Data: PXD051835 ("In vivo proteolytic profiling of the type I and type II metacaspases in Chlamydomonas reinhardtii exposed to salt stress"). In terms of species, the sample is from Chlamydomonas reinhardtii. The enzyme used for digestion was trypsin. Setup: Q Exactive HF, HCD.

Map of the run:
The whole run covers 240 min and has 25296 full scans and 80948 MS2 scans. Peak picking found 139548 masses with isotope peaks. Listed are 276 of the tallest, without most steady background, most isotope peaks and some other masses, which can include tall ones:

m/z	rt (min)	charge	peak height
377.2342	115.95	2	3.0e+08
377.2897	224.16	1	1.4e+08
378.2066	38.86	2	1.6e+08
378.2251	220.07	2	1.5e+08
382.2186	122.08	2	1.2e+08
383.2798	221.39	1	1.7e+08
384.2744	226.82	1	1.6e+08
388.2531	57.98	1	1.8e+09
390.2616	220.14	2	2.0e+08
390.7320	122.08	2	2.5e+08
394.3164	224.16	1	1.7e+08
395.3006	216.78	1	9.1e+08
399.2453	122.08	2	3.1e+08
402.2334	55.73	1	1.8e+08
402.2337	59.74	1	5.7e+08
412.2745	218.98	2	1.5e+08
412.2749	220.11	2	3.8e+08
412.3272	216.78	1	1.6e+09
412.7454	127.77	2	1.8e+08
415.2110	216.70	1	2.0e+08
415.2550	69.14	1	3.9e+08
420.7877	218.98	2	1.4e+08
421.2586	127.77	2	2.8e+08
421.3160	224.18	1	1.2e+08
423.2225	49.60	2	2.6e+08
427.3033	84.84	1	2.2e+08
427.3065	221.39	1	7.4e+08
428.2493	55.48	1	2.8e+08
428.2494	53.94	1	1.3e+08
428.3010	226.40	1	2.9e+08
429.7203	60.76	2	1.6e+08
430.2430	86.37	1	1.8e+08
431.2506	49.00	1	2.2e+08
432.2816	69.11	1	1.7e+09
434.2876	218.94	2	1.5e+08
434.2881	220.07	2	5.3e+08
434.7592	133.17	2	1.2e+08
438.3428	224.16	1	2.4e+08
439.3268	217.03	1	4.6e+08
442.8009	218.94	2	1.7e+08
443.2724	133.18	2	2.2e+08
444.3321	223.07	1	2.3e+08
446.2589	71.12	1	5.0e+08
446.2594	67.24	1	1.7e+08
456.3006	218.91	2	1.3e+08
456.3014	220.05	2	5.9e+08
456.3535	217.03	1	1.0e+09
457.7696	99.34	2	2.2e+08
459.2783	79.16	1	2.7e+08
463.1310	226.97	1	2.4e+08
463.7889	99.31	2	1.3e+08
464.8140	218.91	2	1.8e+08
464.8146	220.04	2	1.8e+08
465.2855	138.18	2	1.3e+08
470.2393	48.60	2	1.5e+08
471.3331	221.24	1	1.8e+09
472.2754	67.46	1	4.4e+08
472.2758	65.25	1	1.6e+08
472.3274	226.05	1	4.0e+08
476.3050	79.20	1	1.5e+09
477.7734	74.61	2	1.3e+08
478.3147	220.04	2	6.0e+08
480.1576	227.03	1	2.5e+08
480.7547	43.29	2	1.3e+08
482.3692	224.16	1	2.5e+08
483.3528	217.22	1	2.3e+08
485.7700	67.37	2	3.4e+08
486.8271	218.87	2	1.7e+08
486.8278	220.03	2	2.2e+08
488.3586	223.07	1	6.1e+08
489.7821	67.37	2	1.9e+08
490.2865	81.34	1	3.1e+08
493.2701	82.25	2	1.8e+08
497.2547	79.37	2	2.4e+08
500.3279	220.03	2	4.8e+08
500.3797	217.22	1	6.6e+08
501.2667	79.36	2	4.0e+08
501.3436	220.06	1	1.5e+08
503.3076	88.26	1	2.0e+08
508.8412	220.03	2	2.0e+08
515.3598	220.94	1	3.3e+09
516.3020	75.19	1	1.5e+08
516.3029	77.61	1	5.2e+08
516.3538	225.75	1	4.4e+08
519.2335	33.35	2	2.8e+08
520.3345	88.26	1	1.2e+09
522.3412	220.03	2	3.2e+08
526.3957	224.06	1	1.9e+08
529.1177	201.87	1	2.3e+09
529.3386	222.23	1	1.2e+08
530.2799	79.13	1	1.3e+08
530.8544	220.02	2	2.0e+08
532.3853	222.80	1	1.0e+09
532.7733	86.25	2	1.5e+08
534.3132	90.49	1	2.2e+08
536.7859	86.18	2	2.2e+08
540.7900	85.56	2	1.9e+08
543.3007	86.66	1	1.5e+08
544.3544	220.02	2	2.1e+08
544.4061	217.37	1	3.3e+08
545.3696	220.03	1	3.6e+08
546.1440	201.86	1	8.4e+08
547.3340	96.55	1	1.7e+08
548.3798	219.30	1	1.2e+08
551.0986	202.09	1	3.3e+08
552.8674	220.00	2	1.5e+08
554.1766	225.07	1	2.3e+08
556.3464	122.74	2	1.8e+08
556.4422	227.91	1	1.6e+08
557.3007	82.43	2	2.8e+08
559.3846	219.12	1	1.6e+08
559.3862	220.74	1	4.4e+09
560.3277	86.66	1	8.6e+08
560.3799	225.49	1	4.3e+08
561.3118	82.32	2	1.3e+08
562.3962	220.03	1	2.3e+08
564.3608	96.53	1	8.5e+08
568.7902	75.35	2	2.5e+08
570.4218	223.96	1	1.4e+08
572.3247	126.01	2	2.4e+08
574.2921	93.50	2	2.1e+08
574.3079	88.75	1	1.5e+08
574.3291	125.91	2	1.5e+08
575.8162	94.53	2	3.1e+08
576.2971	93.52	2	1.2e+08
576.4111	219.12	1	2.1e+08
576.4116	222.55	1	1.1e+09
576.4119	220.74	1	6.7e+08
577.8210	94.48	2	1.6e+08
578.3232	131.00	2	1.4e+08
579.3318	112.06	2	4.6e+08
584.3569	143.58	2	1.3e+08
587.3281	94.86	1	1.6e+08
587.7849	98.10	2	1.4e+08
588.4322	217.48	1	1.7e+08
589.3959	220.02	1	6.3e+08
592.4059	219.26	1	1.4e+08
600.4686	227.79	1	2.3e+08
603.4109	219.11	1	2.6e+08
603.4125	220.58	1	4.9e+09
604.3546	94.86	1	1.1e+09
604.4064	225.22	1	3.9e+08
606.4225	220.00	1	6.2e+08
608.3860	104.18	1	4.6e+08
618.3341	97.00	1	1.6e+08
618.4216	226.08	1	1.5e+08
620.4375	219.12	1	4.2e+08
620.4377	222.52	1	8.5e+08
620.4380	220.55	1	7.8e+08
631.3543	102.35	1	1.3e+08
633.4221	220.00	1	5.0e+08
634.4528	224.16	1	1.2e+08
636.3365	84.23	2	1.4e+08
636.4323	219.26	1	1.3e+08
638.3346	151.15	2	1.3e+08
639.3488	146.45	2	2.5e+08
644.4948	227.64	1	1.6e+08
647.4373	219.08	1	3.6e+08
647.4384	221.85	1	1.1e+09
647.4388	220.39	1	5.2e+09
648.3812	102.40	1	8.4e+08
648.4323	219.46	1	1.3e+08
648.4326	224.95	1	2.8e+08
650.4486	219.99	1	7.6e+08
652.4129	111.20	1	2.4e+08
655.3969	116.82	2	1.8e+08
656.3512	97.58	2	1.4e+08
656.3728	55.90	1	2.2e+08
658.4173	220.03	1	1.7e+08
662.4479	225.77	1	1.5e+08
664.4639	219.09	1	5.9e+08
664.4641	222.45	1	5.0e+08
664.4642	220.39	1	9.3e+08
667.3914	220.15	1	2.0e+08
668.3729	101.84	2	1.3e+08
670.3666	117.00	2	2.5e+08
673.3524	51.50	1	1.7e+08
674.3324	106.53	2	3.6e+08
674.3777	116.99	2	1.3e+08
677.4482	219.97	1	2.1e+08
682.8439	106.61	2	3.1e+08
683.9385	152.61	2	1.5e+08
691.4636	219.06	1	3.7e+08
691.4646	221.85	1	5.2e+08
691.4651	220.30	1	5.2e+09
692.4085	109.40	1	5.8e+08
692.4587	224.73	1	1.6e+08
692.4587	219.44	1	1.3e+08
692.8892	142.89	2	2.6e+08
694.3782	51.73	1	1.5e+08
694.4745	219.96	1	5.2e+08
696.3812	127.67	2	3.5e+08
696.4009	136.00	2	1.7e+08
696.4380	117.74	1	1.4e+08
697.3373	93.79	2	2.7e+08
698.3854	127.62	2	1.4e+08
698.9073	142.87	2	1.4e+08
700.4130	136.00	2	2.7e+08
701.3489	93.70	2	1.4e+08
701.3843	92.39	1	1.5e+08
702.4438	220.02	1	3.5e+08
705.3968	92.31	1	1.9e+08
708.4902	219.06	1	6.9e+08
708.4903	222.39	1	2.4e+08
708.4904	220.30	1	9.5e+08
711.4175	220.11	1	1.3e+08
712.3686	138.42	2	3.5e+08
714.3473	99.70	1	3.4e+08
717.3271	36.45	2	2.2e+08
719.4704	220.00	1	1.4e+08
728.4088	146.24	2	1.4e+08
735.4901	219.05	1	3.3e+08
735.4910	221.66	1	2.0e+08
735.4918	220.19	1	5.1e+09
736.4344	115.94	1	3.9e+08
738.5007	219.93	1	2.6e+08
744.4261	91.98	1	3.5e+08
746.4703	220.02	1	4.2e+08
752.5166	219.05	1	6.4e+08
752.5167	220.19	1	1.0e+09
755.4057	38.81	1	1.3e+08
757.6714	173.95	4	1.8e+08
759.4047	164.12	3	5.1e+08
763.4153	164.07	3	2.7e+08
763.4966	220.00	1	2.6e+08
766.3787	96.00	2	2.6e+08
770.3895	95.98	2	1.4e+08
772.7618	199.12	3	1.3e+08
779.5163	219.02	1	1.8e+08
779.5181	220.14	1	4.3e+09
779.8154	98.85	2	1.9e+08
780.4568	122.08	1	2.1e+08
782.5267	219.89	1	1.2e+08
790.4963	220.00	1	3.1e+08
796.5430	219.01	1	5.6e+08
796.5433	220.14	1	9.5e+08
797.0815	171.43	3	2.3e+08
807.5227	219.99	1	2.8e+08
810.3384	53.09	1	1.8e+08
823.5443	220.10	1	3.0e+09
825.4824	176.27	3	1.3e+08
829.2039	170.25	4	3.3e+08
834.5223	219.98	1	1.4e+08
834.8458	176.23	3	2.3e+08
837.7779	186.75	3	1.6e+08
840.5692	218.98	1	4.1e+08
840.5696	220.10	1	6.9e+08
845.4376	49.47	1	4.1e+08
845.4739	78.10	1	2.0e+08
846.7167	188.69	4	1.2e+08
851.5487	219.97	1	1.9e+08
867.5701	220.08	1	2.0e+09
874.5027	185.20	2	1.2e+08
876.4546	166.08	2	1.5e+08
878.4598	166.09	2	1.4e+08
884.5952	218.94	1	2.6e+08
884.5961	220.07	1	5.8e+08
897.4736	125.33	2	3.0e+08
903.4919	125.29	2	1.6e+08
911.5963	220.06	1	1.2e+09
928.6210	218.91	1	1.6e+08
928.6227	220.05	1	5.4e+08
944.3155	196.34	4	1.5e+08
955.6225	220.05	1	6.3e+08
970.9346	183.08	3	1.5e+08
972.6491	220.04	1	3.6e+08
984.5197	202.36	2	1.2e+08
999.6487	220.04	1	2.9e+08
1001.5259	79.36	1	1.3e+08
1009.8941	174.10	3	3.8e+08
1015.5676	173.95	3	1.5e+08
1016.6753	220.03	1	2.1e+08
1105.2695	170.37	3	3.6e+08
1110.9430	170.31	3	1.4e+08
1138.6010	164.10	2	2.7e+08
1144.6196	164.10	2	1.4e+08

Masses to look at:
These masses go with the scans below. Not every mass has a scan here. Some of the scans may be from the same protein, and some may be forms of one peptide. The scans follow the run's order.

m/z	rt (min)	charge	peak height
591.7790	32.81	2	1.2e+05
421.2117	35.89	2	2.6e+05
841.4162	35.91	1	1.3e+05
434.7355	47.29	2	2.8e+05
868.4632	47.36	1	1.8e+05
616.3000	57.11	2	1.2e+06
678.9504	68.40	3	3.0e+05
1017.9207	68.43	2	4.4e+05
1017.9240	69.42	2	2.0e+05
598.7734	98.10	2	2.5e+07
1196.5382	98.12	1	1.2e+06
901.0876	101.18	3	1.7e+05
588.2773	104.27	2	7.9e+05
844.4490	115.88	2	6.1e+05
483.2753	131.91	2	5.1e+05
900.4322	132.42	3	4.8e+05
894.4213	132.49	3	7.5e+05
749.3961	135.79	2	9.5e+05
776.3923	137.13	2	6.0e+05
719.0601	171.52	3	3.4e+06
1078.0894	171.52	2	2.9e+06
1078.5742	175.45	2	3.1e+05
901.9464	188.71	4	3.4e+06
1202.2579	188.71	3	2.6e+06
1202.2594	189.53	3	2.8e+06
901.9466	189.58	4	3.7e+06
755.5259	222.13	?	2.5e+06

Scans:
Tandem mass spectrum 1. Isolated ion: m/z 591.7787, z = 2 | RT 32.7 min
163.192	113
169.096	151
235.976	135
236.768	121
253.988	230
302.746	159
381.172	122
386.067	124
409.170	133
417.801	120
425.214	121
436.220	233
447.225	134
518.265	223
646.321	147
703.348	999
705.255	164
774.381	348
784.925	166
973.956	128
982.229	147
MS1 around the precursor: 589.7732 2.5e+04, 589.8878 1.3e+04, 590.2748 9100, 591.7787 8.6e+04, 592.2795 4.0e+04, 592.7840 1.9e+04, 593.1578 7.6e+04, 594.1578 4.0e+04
Proposed sequence: (pyro)-QEAPAGGAAASGGR
Match confidence: very likely, 90%
Source protein: Cytosolic endo-beta-N-acetylglucosaminidase TIM barrel domain-containing protein (CHLRE_13g582250v5, A0A2K3D0F9)
Peaks accounted for: y5 447.225, y6 518.265, y8 646.321, y9 703.348, y10 774.381, y11^2 436.220, b4 409.170, a4 381.172, AP internal 169.096, PAGGAA internal 425.214

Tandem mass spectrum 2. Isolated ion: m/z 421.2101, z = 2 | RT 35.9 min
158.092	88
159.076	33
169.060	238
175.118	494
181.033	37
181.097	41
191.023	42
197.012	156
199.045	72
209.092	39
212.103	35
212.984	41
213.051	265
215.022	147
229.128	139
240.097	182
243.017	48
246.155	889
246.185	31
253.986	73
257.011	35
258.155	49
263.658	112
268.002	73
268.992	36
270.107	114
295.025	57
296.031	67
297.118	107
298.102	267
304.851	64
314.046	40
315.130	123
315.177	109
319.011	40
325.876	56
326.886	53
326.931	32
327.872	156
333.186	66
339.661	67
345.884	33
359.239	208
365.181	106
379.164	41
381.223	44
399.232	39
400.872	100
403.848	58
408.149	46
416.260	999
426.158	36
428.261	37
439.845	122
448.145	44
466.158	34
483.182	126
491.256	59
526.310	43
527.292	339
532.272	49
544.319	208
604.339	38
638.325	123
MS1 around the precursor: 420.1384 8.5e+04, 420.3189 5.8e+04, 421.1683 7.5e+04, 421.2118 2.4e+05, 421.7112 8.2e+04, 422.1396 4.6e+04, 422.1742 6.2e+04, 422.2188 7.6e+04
Proposed sequence: (pyro)-QGEQGLAR
Match confidence: near certain, 99%
Source protein: O-phosphoseryl-tRNA(Sec) selenium transferase (CHLRE_12g547750v5, A0A2K3D6E8)
Peaks accounted for: y1 175.118, y2 246.155, y3 359.239, y4 416.260, y5 544.319, b2 169.060, b3 298.102, b4 426.158, b5 483.182, y1-NH3 158.092, y2-NH3 229.128, y4-NH3 399.232, y5-NH3 527.292, b4-H2O 408.149, b5-NH3 466.158, a3 270.107, GEQ-H2O internal 297.118, GEQ internal 315.130

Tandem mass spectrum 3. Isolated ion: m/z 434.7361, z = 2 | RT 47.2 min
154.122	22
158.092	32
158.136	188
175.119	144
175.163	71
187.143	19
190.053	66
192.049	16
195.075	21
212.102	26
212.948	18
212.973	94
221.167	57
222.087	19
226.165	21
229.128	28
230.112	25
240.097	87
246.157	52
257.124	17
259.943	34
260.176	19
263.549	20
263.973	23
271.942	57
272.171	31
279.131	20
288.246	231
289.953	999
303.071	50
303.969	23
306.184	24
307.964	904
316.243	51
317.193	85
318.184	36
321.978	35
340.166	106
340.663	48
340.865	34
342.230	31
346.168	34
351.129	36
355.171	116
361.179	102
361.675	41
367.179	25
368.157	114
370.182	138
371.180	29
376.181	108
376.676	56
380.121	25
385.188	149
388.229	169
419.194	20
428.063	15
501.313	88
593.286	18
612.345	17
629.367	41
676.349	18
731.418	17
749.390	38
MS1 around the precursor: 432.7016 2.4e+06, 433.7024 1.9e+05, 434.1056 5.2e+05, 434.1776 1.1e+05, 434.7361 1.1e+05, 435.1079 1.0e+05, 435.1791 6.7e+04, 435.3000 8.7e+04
Proposed sequence: (pyro)-QQQLAAAR
Match confidence: near certain, 99%
Source protein: Uncharacterized protein (CHLRE_05g248050v5, A0A2K3DS11)
Peaks accounted for: y1 175.119, y2 246.157, y3 317.193, y4 388.229, y5 501.313, y6 629.367, b2 240.097, b3 368.157, y1-NH3 158.092, y2-NH3 229.128, y6-NH3 612.345, b2-H2O 222.087, b3-NH3 351.129, b7-H2O 676.349, a2 212.102, a3 340.166

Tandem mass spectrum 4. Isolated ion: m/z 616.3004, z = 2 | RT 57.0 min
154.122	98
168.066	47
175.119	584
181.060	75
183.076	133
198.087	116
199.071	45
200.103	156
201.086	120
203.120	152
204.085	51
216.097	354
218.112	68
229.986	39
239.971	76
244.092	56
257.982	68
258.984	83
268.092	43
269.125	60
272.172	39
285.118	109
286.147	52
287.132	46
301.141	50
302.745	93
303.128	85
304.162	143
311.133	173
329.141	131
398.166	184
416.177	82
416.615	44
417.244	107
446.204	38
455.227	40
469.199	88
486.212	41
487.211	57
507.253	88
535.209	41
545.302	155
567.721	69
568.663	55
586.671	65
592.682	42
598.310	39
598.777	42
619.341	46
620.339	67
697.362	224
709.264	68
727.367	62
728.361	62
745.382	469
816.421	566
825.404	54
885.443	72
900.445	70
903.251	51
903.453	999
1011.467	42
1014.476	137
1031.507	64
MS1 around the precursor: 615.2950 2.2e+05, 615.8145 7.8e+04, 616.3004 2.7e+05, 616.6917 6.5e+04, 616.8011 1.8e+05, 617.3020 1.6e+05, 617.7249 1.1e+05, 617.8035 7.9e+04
Proposed sequence: (ac)-ASQSAEAQIER
Match confidence: near certain, 99%
Source protein: Homologous-pairing protein 2 homolog (CHLRE_06g284400v5, A8J273)
Peaks accounted for: y1 175.119, y2 304.162, y3 417.244, y4 545.302, y6 745.382, y7 816.421, y8 903.453, y9 1031.507, b2 201.086, b3 329.141, b4 416.177, b5 487.211, y2-H2O 286.147, y2-NH3 287.132, y6-H2O 727.367, y6-NH3 728.361, y8-H2O 885.443, y9-NH3 1014.476, y9-H2O^2 507.253, b2-H2O 183.076, b3-H2O 311.133, b4-H2O 398.166, b5-H2O 469.199, SQ-H2O internal 198.087, AQ internal 200.103, SQ internal 216.097, SQS-H2O internal 285.118, SQS internal 303.128

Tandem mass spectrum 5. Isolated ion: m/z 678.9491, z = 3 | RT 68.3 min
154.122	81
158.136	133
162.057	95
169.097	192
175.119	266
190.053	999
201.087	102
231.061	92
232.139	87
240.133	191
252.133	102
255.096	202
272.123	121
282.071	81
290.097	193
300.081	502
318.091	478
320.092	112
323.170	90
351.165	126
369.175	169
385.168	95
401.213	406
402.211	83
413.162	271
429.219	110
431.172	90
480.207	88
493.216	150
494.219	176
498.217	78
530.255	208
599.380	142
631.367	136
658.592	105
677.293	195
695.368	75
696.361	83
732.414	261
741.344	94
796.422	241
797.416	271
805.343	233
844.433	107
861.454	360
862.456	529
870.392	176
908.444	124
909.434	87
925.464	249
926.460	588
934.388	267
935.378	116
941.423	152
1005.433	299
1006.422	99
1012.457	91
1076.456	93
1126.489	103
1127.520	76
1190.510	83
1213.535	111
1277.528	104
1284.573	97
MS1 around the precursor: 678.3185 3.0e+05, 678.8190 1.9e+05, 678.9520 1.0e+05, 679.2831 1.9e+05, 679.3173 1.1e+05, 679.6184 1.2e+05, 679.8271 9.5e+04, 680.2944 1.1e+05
Proposed sequence: (ac)-M(ox)EPAAEASNAAEQM(ox)EPER
Match confidence: near certain, 99%
Source protein: Uncharacterized protein (CHLRE_10g463700v5, A0A2K3DC35)
Peaks accounted for: y1 175.119, y3 401.213, y4 530.255, y5 677.293, y6 805.343, y7 934.388, y8 1005.433, y9 1076.456, y10 1190.510, y11 1277.528, b1 190.053, y7-CH4SO 870.392, y8-CH4SO 941.423, y8-H2O^2 494.219, y11-CH4SO 1213.535, y12-CH4SO 1284.573, b2-CH4SO 255.096, a1 162.057, PAA internal 240.133, AAE internal 272.123, EPAA internal 369.175

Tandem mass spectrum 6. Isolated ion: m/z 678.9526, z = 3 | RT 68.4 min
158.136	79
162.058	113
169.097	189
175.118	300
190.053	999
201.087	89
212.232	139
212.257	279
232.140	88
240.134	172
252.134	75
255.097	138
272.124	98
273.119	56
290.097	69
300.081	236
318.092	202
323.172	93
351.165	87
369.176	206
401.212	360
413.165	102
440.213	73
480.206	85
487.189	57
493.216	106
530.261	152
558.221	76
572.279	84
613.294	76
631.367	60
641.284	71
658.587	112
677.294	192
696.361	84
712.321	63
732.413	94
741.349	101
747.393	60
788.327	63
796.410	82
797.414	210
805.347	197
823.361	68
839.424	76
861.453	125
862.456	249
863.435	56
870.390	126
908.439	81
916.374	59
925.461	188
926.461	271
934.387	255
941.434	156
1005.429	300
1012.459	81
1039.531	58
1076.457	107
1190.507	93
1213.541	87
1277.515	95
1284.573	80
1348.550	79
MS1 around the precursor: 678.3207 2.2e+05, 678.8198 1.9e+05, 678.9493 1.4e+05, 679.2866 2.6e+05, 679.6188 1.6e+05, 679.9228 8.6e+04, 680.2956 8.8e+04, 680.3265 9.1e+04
Same precursor as scan 5 and at about the same time. The peaks in common include scan 5's y3, y4, y5, y6, y7, y8, y9 and y10.
Proposed sequence: (ac)-M(ox)EPAAEASNAAEQM(ox)EPER
Match confidence: near certain, 99%
Source protein: Uncharacterized protein (CHLRE_10g463700v5, A0A2K3DC35)
Peaks accounted for: y1 175.118, y3 401.212, y4 530.261, y5 677.294, y6 805.347, y7 934.387, y8 1005.429, y9 1076.457, y10 1190.507, b1 190.053, b4 487.189, b5 558.221, y5-CH4SO 613.294, y6-CH4SO 741.349, y6-NH3 788.327, y7-CH4SO 870.390, y7-H2O 916.374, y8-CH4SO 941.434, y11-CH4SO 1213.541, y12-CH4SO 1284.573, b2-CH4SO 255.097, a1 162.058, PAA internal 240.134, AAE internal 272.124, ASN internal 273.119, EPAA internal 369.176, PAAEA internal 440.213

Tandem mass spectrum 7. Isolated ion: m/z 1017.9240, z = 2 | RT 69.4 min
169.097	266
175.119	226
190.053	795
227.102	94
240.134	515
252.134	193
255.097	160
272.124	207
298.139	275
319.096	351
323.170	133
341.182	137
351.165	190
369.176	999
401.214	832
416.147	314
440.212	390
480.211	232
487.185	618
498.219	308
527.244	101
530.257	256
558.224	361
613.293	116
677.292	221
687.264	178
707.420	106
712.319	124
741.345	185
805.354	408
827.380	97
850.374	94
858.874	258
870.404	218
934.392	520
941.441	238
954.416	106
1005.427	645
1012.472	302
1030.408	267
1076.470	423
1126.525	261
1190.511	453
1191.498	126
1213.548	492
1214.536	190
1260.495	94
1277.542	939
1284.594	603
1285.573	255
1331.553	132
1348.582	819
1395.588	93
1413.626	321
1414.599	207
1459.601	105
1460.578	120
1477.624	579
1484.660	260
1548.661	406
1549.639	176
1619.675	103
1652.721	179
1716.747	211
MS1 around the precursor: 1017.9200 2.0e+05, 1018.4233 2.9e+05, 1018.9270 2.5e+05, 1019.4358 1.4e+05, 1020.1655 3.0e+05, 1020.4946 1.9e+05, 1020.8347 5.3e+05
Same neutral mass as scan 6, in a different charge state. Recurring here: scan 6's y3, y4, y5, y6, y7, y8, y9 and y10.
Proposed sequence: (ac)-M(ox)EPAAEASNAAEQM(ox)EPER
Match confidence: near certain, 99%
Source protein: Uncharacterized protein (CHLRE_10g463700v5, A0A2K3DC35)
Peaks accounted for: y1 175.119, y3 401.214, y4 530.257, y5 677.292, y6 805.354, y7 934.392, y8 1005.427, y9 1076.470, y10 1190.511, y11 1277.542, y12 1348.582, y13 1477.624, y14 1548.661, y16 1716.747, y16^2 858.874, b1 190.053, b2 319.096, b3 416.147, b4 487.185, b5 558.224, b6 687.264, b10 1030.408, y5-CH4SO 613.293, y9-CH4SO 1012.472, y11-CH4SO 1213.548, y12-NH3 1331.553, y13-CH4SO 1413.626, y13-H2O 1459.601, y14-CH4SO 1484.660, y16-NH3^2 850.374, b2-CH4SO 255.097, PA internal 169.097, EP internal 227.102, PAA internal 240.134, AAE internal 272.124, EPA internal 298.139, EPAA internal 369.176, PAAEA internal 440.212, PAAEAS internal 527.244

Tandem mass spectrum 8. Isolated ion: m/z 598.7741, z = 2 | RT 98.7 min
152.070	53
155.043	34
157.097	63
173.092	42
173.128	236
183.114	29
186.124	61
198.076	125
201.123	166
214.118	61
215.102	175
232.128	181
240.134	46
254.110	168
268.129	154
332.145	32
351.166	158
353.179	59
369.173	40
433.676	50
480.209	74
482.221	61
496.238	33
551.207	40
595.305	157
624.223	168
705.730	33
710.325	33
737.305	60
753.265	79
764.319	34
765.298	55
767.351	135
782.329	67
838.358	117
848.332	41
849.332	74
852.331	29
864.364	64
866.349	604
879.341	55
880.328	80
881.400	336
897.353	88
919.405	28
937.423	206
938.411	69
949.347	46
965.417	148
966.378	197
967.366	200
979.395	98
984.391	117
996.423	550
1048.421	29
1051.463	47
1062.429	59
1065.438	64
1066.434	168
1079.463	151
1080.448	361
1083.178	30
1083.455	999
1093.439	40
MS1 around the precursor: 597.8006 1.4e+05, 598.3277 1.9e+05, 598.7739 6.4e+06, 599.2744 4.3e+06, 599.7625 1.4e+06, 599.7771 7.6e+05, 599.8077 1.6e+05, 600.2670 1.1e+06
Proposed sequence: ISDNGDIEVNV with a sodium ion in place of a proton (+21.982 Da) (unlocalised)
Match confidence: very likely, 90%
Source protein: Uncharacterized protein (CHLRE_02g093650v5, A8I9I9)
Peaks accounted for: y2 232.128, y4 482.221, y5 595.305, y6 710.325, y7 767.351, y8 881.400, y9 996.423, y10 1083.455, b2 201.123, b8 866.349, b9 965.417, b10 1079.463, y2-H2O 214.118, y2-NH3 215.102, y8-NH3 864.364, y9-NH3 979.395, y10-H2O 1065.438, y10-NH3 1066.434, b2-H2O 183.114, b8-H2O 848.332, b10-NH3 1062.429, a2 173.128, a8 838.358, a9 937.423, a10 1051.463

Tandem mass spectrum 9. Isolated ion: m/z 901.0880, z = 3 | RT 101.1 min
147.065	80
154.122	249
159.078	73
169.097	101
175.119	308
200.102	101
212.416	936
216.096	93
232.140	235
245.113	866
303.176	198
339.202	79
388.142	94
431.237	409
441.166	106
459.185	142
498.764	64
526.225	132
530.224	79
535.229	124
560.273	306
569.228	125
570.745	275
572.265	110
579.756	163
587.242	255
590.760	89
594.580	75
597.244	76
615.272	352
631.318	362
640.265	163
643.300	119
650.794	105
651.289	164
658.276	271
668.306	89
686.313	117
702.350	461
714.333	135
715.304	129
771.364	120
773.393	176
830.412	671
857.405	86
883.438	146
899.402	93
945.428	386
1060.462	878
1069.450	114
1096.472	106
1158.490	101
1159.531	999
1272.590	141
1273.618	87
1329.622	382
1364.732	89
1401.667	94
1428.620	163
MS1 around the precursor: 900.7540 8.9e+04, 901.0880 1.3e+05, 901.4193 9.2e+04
Proposed sequence: ASGGDAGAAGPSTSAAAAGIVDDGAAAEGAAGR with an M+1 precursor
Match confidence: near certain, 99%
Source protein: Polymerase beta nucleotidyltransferase (MUT68, A0FEN2)
Peaks accounted for: y1 175.119, y2 232.140, y3 303.176, y5 431.237, y6 560.273, y7 631.318, y8 702.350, y9 773.393, y10 830.412, y11 945.428, y12 1060.462, y13 1159.531, y15 1329.622, b2 159.078, b3 216.096, b5 388.142, b6 459.185, b8 587.242, b9 658.276, b10 715.304, b12 899.402, b15 1158.490, b19 1428.620, b6-H2O 441.166, b8-H2O 569.228, b9-H2O 640.265, b14-H2O 1069.450, AGA internal 200.102

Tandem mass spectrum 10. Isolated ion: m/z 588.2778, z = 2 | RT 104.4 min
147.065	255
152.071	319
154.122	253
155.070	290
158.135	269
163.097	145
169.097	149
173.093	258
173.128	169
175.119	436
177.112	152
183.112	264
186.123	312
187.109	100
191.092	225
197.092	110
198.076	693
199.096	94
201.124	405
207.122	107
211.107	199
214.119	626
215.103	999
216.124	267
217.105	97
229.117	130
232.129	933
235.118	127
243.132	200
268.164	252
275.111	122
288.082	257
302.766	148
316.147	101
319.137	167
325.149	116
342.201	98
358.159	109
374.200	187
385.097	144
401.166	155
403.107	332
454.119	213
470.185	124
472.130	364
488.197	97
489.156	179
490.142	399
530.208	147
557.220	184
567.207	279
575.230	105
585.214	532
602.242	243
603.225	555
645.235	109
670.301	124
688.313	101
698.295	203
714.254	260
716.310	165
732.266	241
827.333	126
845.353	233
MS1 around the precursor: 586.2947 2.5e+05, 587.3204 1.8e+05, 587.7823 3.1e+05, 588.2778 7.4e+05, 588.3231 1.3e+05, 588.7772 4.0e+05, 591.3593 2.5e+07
Relative to scan 8, this peptide measures about 20.99 Da lighter. Recurring here: that scan's b2 and y2. Shifted by that mass: that scan's b8 to 845.353.
Proposed sequence: ISDN(deam)GDIEVNV
Match confidence: very likely, 95%
Source protein: Uncharacterized protein (CHLRE_02g093650v5, A8I9I9)
Peaks accounted for: y2 232.129, b2 201.124, b3 316.147, b5 488.197, b6 603.225, b7 716.310, b8 845.353, y2-H2O 214.119, y2-NH3 215.103, b2-H2O 183.112, b5-H2O 470.185, b6-H2O 585.214, b7-H2O 698.295, b8-H2O 827.333, a2 173.128, a6 575.230, a7 688.313, DN(deam)G internal 288.082, IEV internal 342.201, DIE internal 358.159, N(deam)GDI internal 401.166, DN(deam)GD internal 403.107

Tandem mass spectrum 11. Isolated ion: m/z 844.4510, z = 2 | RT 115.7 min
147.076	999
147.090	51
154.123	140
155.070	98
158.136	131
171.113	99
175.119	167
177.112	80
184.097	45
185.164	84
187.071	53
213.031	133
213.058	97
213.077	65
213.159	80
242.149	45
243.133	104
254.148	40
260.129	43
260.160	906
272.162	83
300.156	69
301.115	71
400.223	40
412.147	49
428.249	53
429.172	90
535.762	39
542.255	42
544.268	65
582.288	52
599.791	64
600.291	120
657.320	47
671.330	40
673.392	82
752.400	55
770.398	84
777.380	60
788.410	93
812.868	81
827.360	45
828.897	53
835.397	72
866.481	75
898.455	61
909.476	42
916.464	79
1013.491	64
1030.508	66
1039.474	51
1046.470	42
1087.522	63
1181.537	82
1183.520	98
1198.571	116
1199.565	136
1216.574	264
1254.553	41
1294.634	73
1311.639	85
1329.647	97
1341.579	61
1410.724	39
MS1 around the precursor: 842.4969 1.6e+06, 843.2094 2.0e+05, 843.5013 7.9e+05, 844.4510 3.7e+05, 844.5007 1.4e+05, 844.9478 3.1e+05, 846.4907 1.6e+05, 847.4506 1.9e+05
Proposed sequence: VATTSGTGLQNGELVLQ
Match confidence: near certain, 99%
Source protein: Uridine diphosphate glucose pyrophosphatase NUDT14 (CHLRE_11g467524v5, A0A2K3D761)
Peaks accounted for: y1 147.076, y2 260.160, b2 171.113, b3 272.162, b9 788.410, b10 916.464, b11 1030.508, b12 1087.522, b13 1216.574, b14 1329.647, y2-H2O 242.149, y2-NH3 243.133, b3-H2O 254.148, b7-H2O 600.291, b8-H2O 657.320, b9-H2O 770.398, b10-H2O 898.455, b11-NH3 1013.491, b13-H2O 1198.571, b13-NH3 1199.565, b14-H2O 1311.639, b15-H2O 1410.724, LV-CO internal 185.164, GE internal 187.071, LV internal 213.159, GEL internal 300.156, NGE internal 301.115, QNGE internal 429.172

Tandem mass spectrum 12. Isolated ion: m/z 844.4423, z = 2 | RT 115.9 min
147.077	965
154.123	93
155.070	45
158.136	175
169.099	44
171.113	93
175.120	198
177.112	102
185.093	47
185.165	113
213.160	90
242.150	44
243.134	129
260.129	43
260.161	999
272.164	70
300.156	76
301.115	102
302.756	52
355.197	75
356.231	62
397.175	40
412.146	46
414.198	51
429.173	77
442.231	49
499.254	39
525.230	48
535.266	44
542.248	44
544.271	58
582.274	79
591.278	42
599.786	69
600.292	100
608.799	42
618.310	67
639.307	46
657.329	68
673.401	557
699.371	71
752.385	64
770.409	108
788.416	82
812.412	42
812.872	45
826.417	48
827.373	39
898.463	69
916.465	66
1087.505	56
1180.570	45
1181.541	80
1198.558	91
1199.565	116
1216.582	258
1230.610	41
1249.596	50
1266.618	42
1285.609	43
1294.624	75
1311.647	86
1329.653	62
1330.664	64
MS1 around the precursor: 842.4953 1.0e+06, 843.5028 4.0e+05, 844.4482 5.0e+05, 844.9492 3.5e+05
Same precursor as scan 11 and at about the same time. Shared peaks include scan 11's b2, b3, b9, b13, y1 and y2.
Proposed sequence: VATTSGTGLQNGELVLQ
Match confidence: near certain, 99%
Source protein: Uridine diphosphate glucose pyrophosphatase NUDT14 (CHLRE_11g467524v5, A0A2K3D761)
Peaks accounted for: y1 147.077, y2 260.161, b2 171.113, b3 272.164, b7 618.310, b9 788.416, b13 1216.582, y2-H2O 242.150, y2-NH3 243.134, b4-H2O 355.197, b5-H2O 442.231, b6-H2O 499.254, b9-H2O 770.409, b10-H2O 898.463, b13-NH3 1199.565, b14-H2O 1311.647, LV-CO internal 185.165, LV internal 213.160, GEL internal 300.156, NGE internal 301.115, NGEL internal 414.198, QNGE internal 429.173

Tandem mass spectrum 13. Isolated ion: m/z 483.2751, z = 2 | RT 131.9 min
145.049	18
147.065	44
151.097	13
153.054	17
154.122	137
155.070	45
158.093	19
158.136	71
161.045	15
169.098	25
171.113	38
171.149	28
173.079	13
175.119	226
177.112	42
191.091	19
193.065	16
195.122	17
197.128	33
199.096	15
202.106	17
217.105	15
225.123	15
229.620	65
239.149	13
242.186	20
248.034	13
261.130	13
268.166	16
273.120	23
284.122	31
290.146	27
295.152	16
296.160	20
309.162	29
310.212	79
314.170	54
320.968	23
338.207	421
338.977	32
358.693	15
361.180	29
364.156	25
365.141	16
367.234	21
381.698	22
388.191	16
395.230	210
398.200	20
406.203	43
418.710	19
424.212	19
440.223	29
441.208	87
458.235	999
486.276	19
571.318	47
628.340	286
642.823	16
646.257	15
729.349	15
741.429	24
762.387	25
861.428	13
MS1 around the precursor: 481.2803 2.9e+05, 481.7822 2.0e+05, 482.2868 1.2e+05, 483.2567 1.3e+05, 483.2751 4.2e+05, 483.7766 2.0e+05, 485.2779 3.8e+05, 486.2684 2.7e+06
Proposed sequence: (pyro)-QLLGLPADR
Match confidence: near certain, 99%
Source protein: Acetyl-CoA C-acetyltransferase (CHLRE_02g146050v5, A0A2K3E3R4)
Peaks accounted for: y1 175.119, y2 290.146, y3 361.180, y4 458.235, y4^2 229.620, y5 571.318, y6 628.340, y7 741.429, b2 225.123, b3 338.207, b4 395.230, y1-NH3 158.093, y2-NH3 273.120, y4-H2O 440.223, y4-NH3 441.208, a2 197.128, a3 310.212, a4 367.234, PA internal 169.098, LG internal 171.113, GLP internal 268.166, PAD internal 284.122

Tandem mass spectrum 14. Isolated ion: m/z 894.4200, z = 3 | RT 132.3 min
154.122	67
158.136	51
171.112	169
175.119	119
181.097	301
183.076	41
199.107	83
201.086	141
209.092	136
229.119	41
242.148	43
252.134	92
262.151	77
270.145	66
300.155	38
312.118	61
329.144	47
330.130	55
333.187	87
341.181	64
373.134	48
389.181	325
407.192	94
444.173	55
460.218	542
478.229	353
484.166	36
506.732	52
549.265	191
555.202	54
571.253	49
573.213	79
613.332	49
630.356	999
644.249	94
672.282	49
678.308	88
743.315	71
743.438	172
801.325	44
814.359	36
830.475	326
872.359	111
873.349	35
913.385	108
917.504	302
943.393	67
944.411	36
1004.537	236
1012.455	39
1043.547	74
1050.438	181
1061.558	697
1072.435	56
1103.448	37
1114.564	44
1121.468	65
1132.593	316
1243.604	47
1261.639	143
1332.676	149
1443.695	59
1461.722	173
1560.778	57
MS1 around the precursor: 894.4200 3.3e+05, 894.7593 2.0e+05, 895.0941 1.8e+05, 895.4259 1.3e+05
Proposed sequence: (pyro)-QPPTAAEDQEAVEAEAGSSSLPSLASR
Match confidence: near certain, 99%
Source protein: Uncharacterized protein (CHLRE_06g285850v5, A0A2K3DPZ3)
Peaks accounted for: y1 175.119, y2 262.151, y3 333.187, y6 630.356, y7 743.438, y8 830.475, y9 917.504, y10 1004.537, y11 1061.558, y12 1132.593, y13 1261.639, y14 1332.676, y15 1461.722, y16 1560.778, b2 209.092, b4 407.192, b5 478.229, b6 549.265, b7 678.308, b10 1050.438, b11 1121.468, y6-NH3 613.332, y11-H2O 1043.547, y15-H2O 1443.695, b4-H2O 389.181, b5-H2O 460.218, a2 181.097, AV internal 171.112, AE-H2O internal 183.076, PT internal 199.107, AE internal 201.086, VE internal 229.119, PTA-H2O internal 252.134, PTA internal 270.145, EAV internal 300.155, EAE-H2O internal 312.118, QEA internal 329.144, EAE internal 330.130, PTAA internal 341.181, EDQ internal 373.134, AEDQ internal 444.173

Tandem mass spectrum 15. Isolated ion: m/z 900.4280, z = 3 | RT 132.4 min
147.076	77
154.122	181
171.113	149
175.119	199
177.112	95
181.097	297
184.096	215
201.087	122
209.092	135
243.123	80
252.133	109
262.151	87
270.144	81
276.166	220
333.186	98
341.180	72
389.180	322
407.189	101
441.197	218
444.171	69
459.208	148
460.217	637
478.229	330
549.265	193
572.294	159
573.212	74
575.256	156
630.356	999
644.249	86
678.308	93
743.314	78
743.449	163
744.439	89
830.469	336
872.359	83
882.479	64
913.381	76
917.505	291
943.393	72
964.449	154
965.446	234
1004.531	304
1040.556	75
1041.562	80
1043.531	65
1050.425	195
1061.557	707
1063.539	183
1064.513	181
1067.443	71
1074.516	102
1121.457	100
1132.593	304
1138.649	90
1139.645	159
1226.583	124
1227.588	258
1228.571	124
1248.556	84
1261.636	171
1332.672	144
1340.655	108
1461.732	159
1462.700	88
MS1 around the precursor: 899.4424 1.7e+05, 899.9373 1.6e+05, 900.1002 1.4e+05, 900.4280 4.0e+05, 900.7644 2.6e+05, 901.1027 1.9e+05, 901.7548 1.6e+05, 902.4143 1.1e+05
Compared with scan 14, this peptide measures about 18.02 Da heavier. Recurring here: scan 14's y6, y8, y9, y10, y11, y12, y13 and y14.
Proposed sequence: Q(deam)PPTAAEDQEAVEAEAGSSSLPSLASR
Match confidence: likely, 65%
Competing matches: QPPTAAEDQEAVEAEAGSSSLPSLASR with an M+1 precursor (long shot, 20%)
Source protein: Uncharacterized protein (CHLRE_06g285850v5, A0A2K3DPZ3)
Peaks accounted for, assuming the first: y1 175.119, y2 262.151, y3 333.186, y6 630.356, y8 830.469, y9 917.505, y10 1004.531, y11 1061.557, y12 1132.593, y13 1261.636, y14 1332.672, y25-NH3^2 1228.571, b2-H2O 209.092, b4-H2O 407.189, b5-H2O 478.229, b6-H2O 549.265, b7-H2O 678.308, AV internal 171.113, AE internal 201.087, PTA-H2O internal 252.133, PTA internal 270.144, PTAA internal 341.180, AEDQ internal 444.171

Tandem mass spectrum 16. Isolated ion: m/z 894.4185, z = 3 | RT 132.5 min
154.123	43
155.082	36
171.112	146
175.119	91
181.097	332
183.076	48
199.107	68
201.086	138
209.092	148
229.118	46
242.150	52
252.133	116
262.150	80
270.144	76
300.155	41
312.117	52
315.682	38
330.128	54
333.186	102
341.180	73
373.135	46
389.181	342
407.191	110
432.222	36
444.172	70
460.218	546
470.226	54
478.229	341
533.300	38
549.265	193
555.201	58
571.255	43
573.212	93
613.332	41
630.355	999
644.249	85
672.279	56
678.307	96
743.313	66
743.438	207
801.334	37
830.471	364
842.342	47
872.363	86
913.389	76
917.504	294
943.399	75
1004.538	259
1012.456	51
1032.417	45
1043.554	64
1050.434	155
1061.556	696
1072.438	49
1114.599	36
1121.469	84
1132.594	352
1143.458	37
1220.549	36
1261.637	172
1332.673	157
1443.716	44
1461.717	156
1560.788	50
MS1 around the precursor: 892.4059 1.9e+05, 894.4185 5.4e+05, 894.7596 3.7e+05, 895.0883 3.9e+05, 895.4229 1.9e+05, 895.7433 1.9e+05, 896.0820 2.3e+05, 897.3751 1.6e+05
The same precursor as scan 14 and at about the same time. The peaks in common include that scan's y9, y10, y11, y12, y13, y14, y15 and y16.
Proposed sequence: (pyro)-QPPTAAEDQEAVEAEAGSSSLPSLASR
Match confidence: near certain, 99%
Source protein: Uncharacterized protein (CHLRE_06g285850v5, A0A2K3DPZ3)
Peaks accounted for: y1 175.119, y2 262.150, y3 333.186, y5 533.300, y6 630.355, y6^2 315.682, y7 743.438, y8 830.471, y9 917.504, y10 1004.538, y11 1061.556, y12 1132.594, y13 1261.637, y14 1332.673, y15 1461.717, y16 1560.788, b2 209.092, b4 407.191, b5 478.229, b6 549.265, b7 678.307, b10 1050.434, b11 1121.469, b12 1220.549, y6-NH3 613.332, y11-H2O 1043.554, y15-H2O 1443.716, b4-H2O 389.181, b5-H2O 460.218, b10-H2O 1032.417, a2 181.097, AV internal 171.112, AE-H2O internal 183.076, PT internal 199.107, AE internal 201.086, VE internal 229.118, PTA-H2O internal 252.133, PTA internal 270.144, EAV internal 300.155, EAE-H2O internal 312.117, EAE internal 330.128, PTAA internal 341.180, EDQ internal 373.135, AEDQ internal 444.172, PTAAE internal 470.226

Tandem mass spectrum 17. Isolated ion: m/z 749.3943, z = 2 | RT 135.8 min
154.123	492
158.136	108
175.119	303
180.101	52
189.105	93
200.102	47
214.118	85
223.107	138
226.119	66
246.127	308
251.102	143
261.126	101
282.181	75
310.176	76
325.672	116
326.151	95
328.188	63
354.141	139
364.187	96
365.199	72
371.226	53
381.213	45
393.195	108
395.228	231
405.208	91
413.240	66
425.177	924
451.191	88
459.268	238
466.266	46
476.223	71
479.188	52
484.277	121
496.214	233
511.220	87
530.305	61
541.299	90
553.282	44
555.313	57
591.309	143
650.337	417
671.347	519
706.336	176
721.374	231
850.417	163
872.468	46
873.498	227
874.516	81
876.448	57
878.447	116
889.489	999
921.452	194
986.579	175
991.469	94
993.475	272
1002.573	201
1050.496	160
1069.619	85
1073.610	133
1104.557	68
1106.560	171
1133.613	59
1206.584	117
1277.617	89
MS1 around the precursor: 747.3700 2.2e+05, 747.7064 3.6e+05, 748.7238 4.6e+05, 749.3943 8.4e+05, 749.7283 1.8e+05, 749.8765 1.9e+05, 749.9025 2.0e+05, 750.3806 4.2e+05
Proposed sequence: (pyro)-QGANAALPYVLANGR
Match confidence: very likely, 90%
Source protein: Tyrosine specific protein phosphatases domain-containing protein (CHLRE_07g317150v5, A0A2K3DIS4)
Peaks accounted for: y1 175.119, y5 530.305, y8 889.489, y9 1002.573, y10 1073.610, b4 354.141, b5 425.177, b6 496.214, y8-NH3 872.468, b6-NH3 479.188, ALP internal 282.181

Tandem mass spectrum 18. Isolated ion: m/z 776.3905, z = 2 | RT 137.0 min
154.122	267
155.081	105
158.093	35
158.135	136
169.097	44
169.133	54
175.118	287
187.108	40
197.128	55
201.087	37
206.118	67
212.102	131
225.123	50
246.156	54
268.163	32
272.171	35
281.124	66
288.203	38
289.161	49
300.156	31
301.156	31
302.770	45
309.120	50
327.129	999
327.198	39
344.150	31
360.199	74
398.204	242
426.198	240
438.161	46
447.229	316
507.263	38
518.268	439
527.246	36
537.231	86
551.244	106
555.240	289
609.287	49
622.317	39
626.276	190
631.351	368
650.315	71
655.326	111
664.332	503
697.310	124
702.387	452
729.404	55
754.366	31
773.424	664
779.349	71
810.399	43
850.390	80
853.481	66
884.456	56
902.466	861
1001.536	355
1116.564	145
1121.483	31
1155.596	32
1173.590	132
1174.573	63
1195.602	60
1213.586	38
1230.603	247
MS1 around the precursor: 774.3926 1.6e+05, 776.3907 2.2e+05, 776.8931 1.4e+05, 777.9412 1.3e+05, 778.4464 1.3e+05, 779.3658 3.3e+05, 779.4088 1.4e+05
Proposed sequence: (pyro)-QLPGGDVEAALASNAR
Match confidence: near certain, 99%
Source protein: Peptidase M3A/M3B catalytic domain-containing protein (CHLRE_02g073400v5, A0A2K3DZZ0)
Peaks accounted for: y1 175.118, y2 246.156, y3 360.199, y4 447.229, y5 518.268, y6 631.351, y7 702.387, y8 773.424, y9 902.466, y10 1001.536, y11 1116.564, y12 1173.590, y13 1230.603, y14^2 664.332, b2 225.123, b6 551.244, b7 650.315, b8 779.349, b9 850.390, y1-NH3 158.093, y9-H2O 884.456, y13-NH3 1213.586, y14-H2O^2 655.326, b13-H2O 1174.573, a2 197.128, a7 622.317, PG internal 155.081, EA internal 201.087, PGG internal 212.102, LPG internal 268.163, VEA internal 300.156, PGGD internal 327.129, PGGDV internal 426.198, PGGDVE internal 555.240

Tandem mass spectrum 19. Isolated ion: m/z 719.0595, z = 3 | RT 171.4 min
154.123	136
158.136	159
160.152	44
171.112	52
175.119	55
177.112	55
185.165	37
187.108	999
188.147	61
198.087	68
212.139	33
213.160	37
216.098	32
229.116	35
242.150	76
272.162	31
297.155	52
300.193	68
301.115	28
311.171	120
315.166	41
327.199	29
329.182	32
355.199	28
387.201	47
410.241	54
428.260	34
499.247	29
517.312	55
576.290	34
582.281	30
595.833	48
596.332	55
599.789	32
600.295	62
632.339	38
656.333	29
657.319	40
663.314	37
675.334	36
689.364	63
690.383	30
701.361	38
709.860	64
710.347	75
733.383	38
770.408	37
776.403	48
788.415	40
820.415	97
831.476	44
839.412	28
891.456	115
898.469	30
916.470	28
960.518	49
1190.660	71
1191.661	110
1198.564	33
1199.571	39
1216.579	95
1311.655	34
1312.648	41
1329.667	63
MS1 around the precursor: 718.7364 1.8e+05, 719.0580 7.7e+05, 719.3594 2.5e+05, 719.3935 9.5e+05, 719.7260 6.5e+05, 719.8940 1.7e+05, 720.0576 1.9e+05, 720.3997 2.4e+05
Relative to scan 11, the neutral mass is about 467.27 Da heavier. The peaks in common include scan 11's b2, b3, b9, b10, b13 and b14.
Proposed sequence: VATTSGTGLQNGELVLQSVLPA
Match confidence: very likely, 90%
Source protein: Uridine diphosphate glucose pyrophosphatase NUDT14 (CHLRE_11g467524v5, A0A2K3D761)
Peaks accounted for: y2 187.108, y3 300.193, b2 171.112, b3 272.162, b8 675.334, b9 788.415, b10 916.470, b13 1216.579, b14 1329.667, y6-H2O 596.332, b4-H2O 355.199, b6-H2O 499.247, b7-H2O 600.295, b8-H2O 657.319, b9-H2O 770.408, b10-H2O 898.469, b13-H2O 1198.564, b13-NH3 1199.571, b14-H2O 1311.655, b14-NH3 1312.648, LV-CO internal 185.165, QS-H2O internal 198.087, LV internal 213.160, QS internal 216.098, LQ internal 242.150, QSV-H2O internal 297.155, NGE internal 301.115, LQS-H2O internal 311.171, QSV internal 315.166, LQS internal 329.182

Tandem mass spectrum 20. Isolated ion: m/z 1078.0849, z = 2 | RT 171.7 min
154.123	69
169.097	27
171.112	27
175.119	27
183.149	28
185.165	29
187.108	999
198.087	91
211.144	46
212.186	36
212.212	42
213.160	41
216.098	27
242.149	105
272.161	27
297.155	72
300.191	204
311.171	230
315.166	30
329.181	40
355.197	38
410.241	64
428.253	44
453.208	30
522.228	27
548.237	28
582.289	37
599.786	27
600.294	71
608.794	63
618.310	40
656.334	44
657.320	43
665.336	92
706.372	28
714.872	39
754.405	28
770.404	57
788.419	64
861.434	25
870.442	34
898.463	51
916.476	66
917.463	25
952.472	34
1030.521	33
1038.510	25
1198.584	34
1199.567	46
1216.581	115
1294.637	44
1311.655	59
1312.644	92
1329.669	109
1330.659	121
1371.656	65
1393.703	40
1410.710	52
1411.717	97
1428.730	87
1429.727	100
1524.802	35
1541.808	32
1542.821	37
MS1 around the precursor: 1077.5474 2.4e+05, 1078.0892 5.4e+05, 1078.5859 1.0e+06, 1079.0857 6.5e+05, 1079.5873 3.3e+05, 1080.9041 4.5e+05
Same neutral mass as scan 19, at another charge and at about the same time. Shared peaks include scan 19's b2, b3, b9, b10, b13, b14, y2 and y3.
Proposed sequence: VATTSGTGLQNGELVLQSVLPA
Match confidence: near certain, 99%
Source protein: Uridine diphosphate glucose pyrophosphatase NUDT14 (CHLRE_11g467524v5, A0A2K3D761)
Peaks accounted for: y2 187.108, y3 300.191, b2 171.112, b3 272.161, b7 618.310, b9 788.419, b10 916.476, b11 1030.521, b13 1216.581, b14 1329.669, b15 1428.730, b16 1541.808, y2-H2O 169.097, b4-H2O 355.197, b7-H2O 600.294, b8-H2O 657.320, b9-H2O 770.404, b10-H2O 898.463, b13-H2O 1198.584, b13-NH3 1199.567, b14-H2O 1311.655, b14-NH3 1312.644, b15-H2O 1410.710, b15-NH3 1411.717, b16-NH3 1524.802, LP-CO internal 183.149, LV-CO internal 185.165, QS-H2O internal 198.087, LP internal 211.144, LV internal 213.160, QS internal 216.098, LQ internal 242.149, QSV-H2O internal 297.155, LQS-H2O internal 311.171, QSV internal 315.166, LQS internal 329.181, VLQS internal 428.253, b15 13C 1429.727, b16 13C 1542.821

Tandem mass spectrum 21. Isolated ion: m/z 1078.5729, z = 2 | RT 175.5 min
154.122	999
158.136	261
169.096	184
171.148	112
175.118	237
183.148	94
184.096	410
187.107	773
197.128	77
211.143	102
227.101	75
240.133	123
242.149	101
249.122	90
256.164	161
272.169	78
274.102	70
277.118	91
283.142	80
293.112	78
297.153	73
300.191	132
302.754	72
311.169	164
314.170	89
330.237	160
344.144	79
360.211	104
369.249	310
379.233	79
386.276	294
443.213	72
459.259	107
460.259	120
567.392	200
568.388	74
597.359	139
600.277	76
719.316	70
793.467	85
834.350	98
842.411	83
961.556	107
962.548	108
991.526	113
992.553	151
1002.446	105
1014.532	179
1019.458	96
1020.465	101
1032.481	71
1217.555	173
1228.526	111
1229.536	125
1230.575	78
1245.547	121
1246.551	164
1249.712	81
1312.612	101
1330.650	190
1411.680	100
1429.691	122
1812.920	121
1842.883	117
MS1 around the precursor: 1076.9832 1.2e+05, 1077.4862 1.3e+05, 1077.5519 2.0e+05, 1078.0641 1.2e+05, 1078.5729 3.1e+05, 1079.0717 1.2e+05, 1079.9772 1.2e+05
Proposed sequence: VATTSGTGLQN(deam)GELVLQSVLPA
Match confidence: long shot, 35%
Competing matches: VATTSGTGLQ(deam)NGELVLQSVLPA (long shot, 5%)
Source protein: Uridine diphosphate glucose pyrophosphatase NUDT14 (CHLRE_11g467524v5, A0A2K3D761), if the peptide is right
Peaks accounted for, assuming the first: y2 187.107, y3 300.191, b13 1217.555, b14 1330.650, b15 1429.691, y2-H2O 169.096, b14-H2O 1312.612, b15-H2O 1411.680

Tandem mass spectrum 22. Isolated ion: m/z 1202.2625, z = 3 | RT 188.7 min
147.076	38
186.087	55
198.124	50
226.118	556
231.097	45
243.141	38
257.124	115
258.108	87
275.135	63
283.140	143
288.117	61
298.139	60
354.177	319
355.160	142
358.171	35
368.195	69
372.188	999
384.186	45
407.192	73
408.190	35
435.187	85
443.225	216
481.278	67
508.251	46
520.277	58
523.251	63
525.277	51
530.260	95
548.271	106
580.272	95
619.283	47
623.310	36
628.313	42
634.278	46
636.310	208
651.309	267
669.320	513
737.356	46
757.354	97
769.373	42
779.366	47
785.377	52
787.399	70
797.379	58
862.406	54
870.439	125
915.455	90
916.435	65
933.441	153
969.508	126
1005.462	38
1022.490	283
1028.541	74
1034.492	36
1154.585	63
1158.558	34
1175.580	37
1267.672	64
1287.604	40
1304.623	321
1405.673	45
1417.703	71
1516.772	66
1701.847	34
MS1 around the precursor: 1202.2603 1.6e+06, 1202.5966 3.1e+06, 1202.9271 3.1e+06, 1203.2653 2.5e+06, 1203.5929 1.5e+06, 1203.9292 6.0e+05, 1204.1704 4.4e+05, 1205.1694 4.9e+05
Proposed sequence: TEGFLPAAQIM(ox)EIVGQIEAGQTPGQPQQPEAPQQ
Match confidence: near certain, 99%
Source protein: Uncharacterized protein (CHLRE_02g142800v5, A8J0Q8)
Peaks accounted for: y1 147.076, y2 275.135, y3 372.188, y4 443.225, y6 669.320, y7 797.379, y9 1022.490, y13 1405.673, b2 231.097, b3 288.117, b4 435.187, b5 548.271, b8 787.399, b9 915.455, b10 1028.541, b11 1175.580, b12 1304.623, b13 1417.703, b14 1516.772, b16 1701.847, y2-H2O 257.124, y2-NH3 258.108, y3-H2O 354.177, y3-NH3 355.160, y6-H2O 651.309, y7-H2O 779.366, y9-NH3 1005.462, b5-H2O 530.260, b11-NH3 1158.558, a4 407.192, a5 520.277, GQ internal 186.087, QP-CO internal 198.124, QP internal 226.118, PGQ internal 283.140, PEA internal 298.139, AGQT internal 358.171, PAAQ internal 368.195, GQTP internal 384.186, PAAQI internal 481.278, PGQPQ internal 508.251, PEAPQ internal 523.251, PQQPE internal 580.272, PAAQIM(ox) internal 628.313, PGQPQQ internal 636.310

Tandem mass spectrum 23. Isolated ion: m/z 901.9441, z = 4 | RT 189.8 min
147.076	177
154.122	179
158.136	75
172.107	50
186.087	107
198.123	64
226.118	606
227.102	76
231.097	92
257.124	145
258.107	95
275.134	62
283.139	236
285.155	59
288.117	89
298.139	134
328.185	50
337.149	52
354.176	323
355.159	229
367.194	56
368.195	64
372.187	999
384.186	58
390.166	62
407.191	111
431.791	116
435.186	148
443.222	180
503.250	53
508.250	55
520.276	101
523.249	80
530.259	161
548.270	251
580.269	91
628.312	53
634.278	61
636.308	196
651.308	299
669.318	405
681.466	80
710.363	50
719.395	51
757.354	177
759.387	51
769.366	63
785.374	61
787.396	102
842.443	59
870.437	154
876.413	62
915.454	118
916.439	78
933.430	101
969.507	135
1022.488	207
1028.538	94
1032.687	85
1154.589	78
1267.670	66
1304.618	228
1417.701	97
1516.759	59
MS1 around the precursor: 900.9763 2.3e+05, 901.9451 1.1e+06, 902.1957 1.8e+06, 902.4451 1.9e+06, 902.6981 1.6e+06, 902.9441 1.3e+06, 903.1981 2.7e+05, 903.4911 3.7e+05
The same neutral mass as scan 22, in a different charge state. Recurring here: scan 22's b13, b14, y1, y2, y3, y4, y6 and y9.
Proposed sequence: TEGFLPAAQIM(ox)EIVGQIEAGQTPGQPQQPEAPQQ
Match confidence: very likely, 90%
Source protein: Uncharacterized protein (CHLRE_02g142800v5, A8J0Q8)
Peaks accounted for: y1 147.076, y2 275.134, y3 372.187, y4 443.222, y6 669.318, y9 1022.488, b2 231.097, b3 288.117, b4 435.186, b5 548.270, b8 787.396, b9 915.454, b10 1028.538, b12 1304.618, b13 1417.701, b14 1516.759, y2-H2O 257.124, y2-NH3 258.107, y3-H2O 354.176, y3-NH3 355.159, y6-H2O 651.308, b5-H2O 530.259, a4 407.191, a5 520.276, GQ internal 186.087, QP-CO internal 198.123, QP internal 226.118, PE internal 227.102, PGQ internal 283.139, VGQ internal 285.155, PEA internal 298.139, PAAQ internal 368.195, GQTP internal 384.186, IM(ox)E internal 390.166, IM(ox)EI internal 503.250, PGQPQ internal 508.250, PEAPQ internal 523.249, PQQPE internal 580.269, PAAQIM(ox) internal 628.312, PGQPQQ internal 636.308

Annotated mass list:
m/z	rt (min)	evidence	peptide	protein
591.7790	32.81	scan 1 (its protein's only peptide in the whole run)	(pyro)-QEAPAGGAAASGGR	Cytosolic endo-beta-N-acetylglucosaminidase TIM barrel domain-containing protein (A0A2K3D0F9) (rests on one peptide)
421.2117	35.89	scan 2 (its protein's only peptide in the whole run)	(pyro)-QGEQGLAR	O-phosphoseryl-tRNA(Sec) selenium transferase (A0A2K3D6E8) (rests on one peptide)
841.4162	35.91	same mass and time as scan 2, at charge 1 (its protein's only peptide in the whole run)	(pyro)-QGEQGLAR	O-phosphoseryl-tRNA(Sec) selenium transferase (A0A2K3D6E8) (rests on one peptide)
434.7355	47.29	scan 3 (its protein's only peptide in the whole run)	(pyro)-QQQLAAAR	Uncharacterized protein (A0A2K3DS11) (rests on one peptide)
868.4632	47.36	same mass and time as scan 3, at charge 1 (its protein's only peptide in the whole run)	(pyro)-QQQLAAAR	Uncharacterized protein (A0A2K3DS11) (rests on one peptide)
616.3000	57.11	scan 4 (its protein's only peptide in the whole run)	(ac)-ASQSAEAQIER	Homologous-pairing protein 2 homolog (A8J273) (rests on one peptide)
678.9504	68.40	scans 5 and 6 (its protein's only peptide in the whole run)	(ac)-M(ox)EPAAEASNAAEQM(ox)EPER	Uncharacterized protein (A0A2K3DC35) (rests on one peptide)
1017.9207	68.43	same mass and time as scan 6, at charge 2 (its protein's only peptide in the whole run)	(ac)-M(ox)EPAAEASNAAEQM(ox)EPER	Uncharacterized protein (A0A2K3DC35) (rests on one peptide)
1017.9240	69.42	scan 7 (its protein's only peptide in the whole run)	(ac)-M(ox)EPAAEASNAAEQM(ox)EPER	Uncharacterized protein (A0A2K3DC35) (rests on one peptide)
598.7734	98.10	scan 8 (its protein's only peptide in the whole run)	ISDNGDIEVNV plus a sodium ion in place of a proton (+21.982 Da), site not determined	Uncharacterized protein (A8I9I9) (rests on one peptide)
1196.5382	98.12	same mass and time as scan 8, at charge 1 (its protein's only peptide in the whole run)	ISDNGDIEVNV and a sodium ion in place of a proton (+21.982 Da), position not fixed by the fragments	Uncharacterized protein (A8I9I9) (rests on one peptide)
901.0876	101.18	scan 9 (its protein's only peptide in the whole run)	ASGGDAGAAGPSTSAAAAGIVDDGAAAEGAAGR with an M+1 precursor	MUT68 (rests on one peptide)
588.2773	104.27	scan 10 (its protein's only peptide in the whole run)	ISDN(deam)GDIEVNV	Uncharacterized protein (A8I9I9) (rests on one peptide)
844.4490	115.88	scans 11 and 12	VATTSGTGLQNGELVLQ	Uridine diphosphate glucose pyrophosphatase NUDT14 (A0A2K3D761)
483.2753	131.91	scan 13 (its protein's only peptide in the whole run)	(pyro)-QLLGLPADR	Acetyl-CoA C-acetyltransferase (A0A2K3E3R4) (rests on one peptide)
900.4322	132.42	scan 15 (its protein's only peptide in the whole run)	Q(deam)PPTAAEDQEAVEAEAGSSSLPSLASR (uncertain)	Uncharacterized protein (A0A2K3DPZ3) (rests on one peptide)
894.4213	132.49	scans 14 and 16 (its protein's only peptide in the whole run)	(pyro)-QPPTAAEDQEAVEAEAGSSSLPSLASR	Uncharacterized protein (A0A2K3DPZ3) (rests on one peptide)
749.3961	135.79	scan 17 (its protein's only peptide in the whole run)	(pyro)-QGANAALPYVLANGR	Tyrosine specific protein phosphatases domain-containing protein (A0A2K3DIS4) (rests on one peptide)
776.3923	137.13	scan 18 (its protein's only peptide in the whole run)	(pyro)-QLPGGDVEAALASNAR	Peptidase M3A/M3B catalytic domain-containing protein (A0A2K3DZZ0) (rests on one peptide)
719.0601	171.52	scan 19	VATTSGTGLQNGELVLQSVLPA	Uridine diphosphate glucose pyrophosphatase NUDT14 (A0A2K3D761)
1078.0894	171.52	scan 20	VATTSGTGLQNGELVLQSVLPA	Uridine diphosphate glucose pyrophosphatase NUDT14 (A0A2K3D761)
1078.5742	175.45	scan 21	VATTSGTGLQN(deam)GELVLQSVLPA (only a guess)	Uridine diphosphate glucose pyrophosphatase NUDT14 (A0A2K3D761), if the peptide is right
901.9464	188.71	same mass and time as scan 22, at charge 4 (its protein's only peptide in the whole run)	TEGFLPAAQIM(ox)EIVGQIEAGQTPGQPQQPEAPQQ	Uncharacterized protein (A8J0Q8) (rests on one peptide)
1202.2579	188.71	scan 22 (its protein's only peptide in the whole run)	TEGFLPAAQIM(ox)EIVGQIEAGQTPGQPQQPEAPQQ	Uncharacterized protein (A8J0Q8) (rests on one peptide)
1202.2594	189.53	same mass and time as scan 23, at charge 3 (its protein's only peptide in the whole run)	TEGFLPAAQIM(ox)EIVGQIEAGQTPGQPQQPEAPQQ	Uncharacterized protein (A8J0Q8) (rests on one peptide)
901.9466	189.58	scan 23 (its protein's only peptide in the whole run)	TEGFLPAAQIM(ox)EIVGQIEAGQTPGQPQQPEAPQQ	Uncharacterized protein (A8J0Q8) (rests on one peptide)
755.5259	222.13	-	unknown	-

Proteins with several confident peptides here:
- Scans 11, 12, 19 and 20: 2 peptides of Uridine diphosphate glucose pyrophosphatase NUDT14 (CHLRE_11g467524v5, A0A2K3D761). These scans cover residues 243-264 of its 264 residues. Scan 21 may belong here too.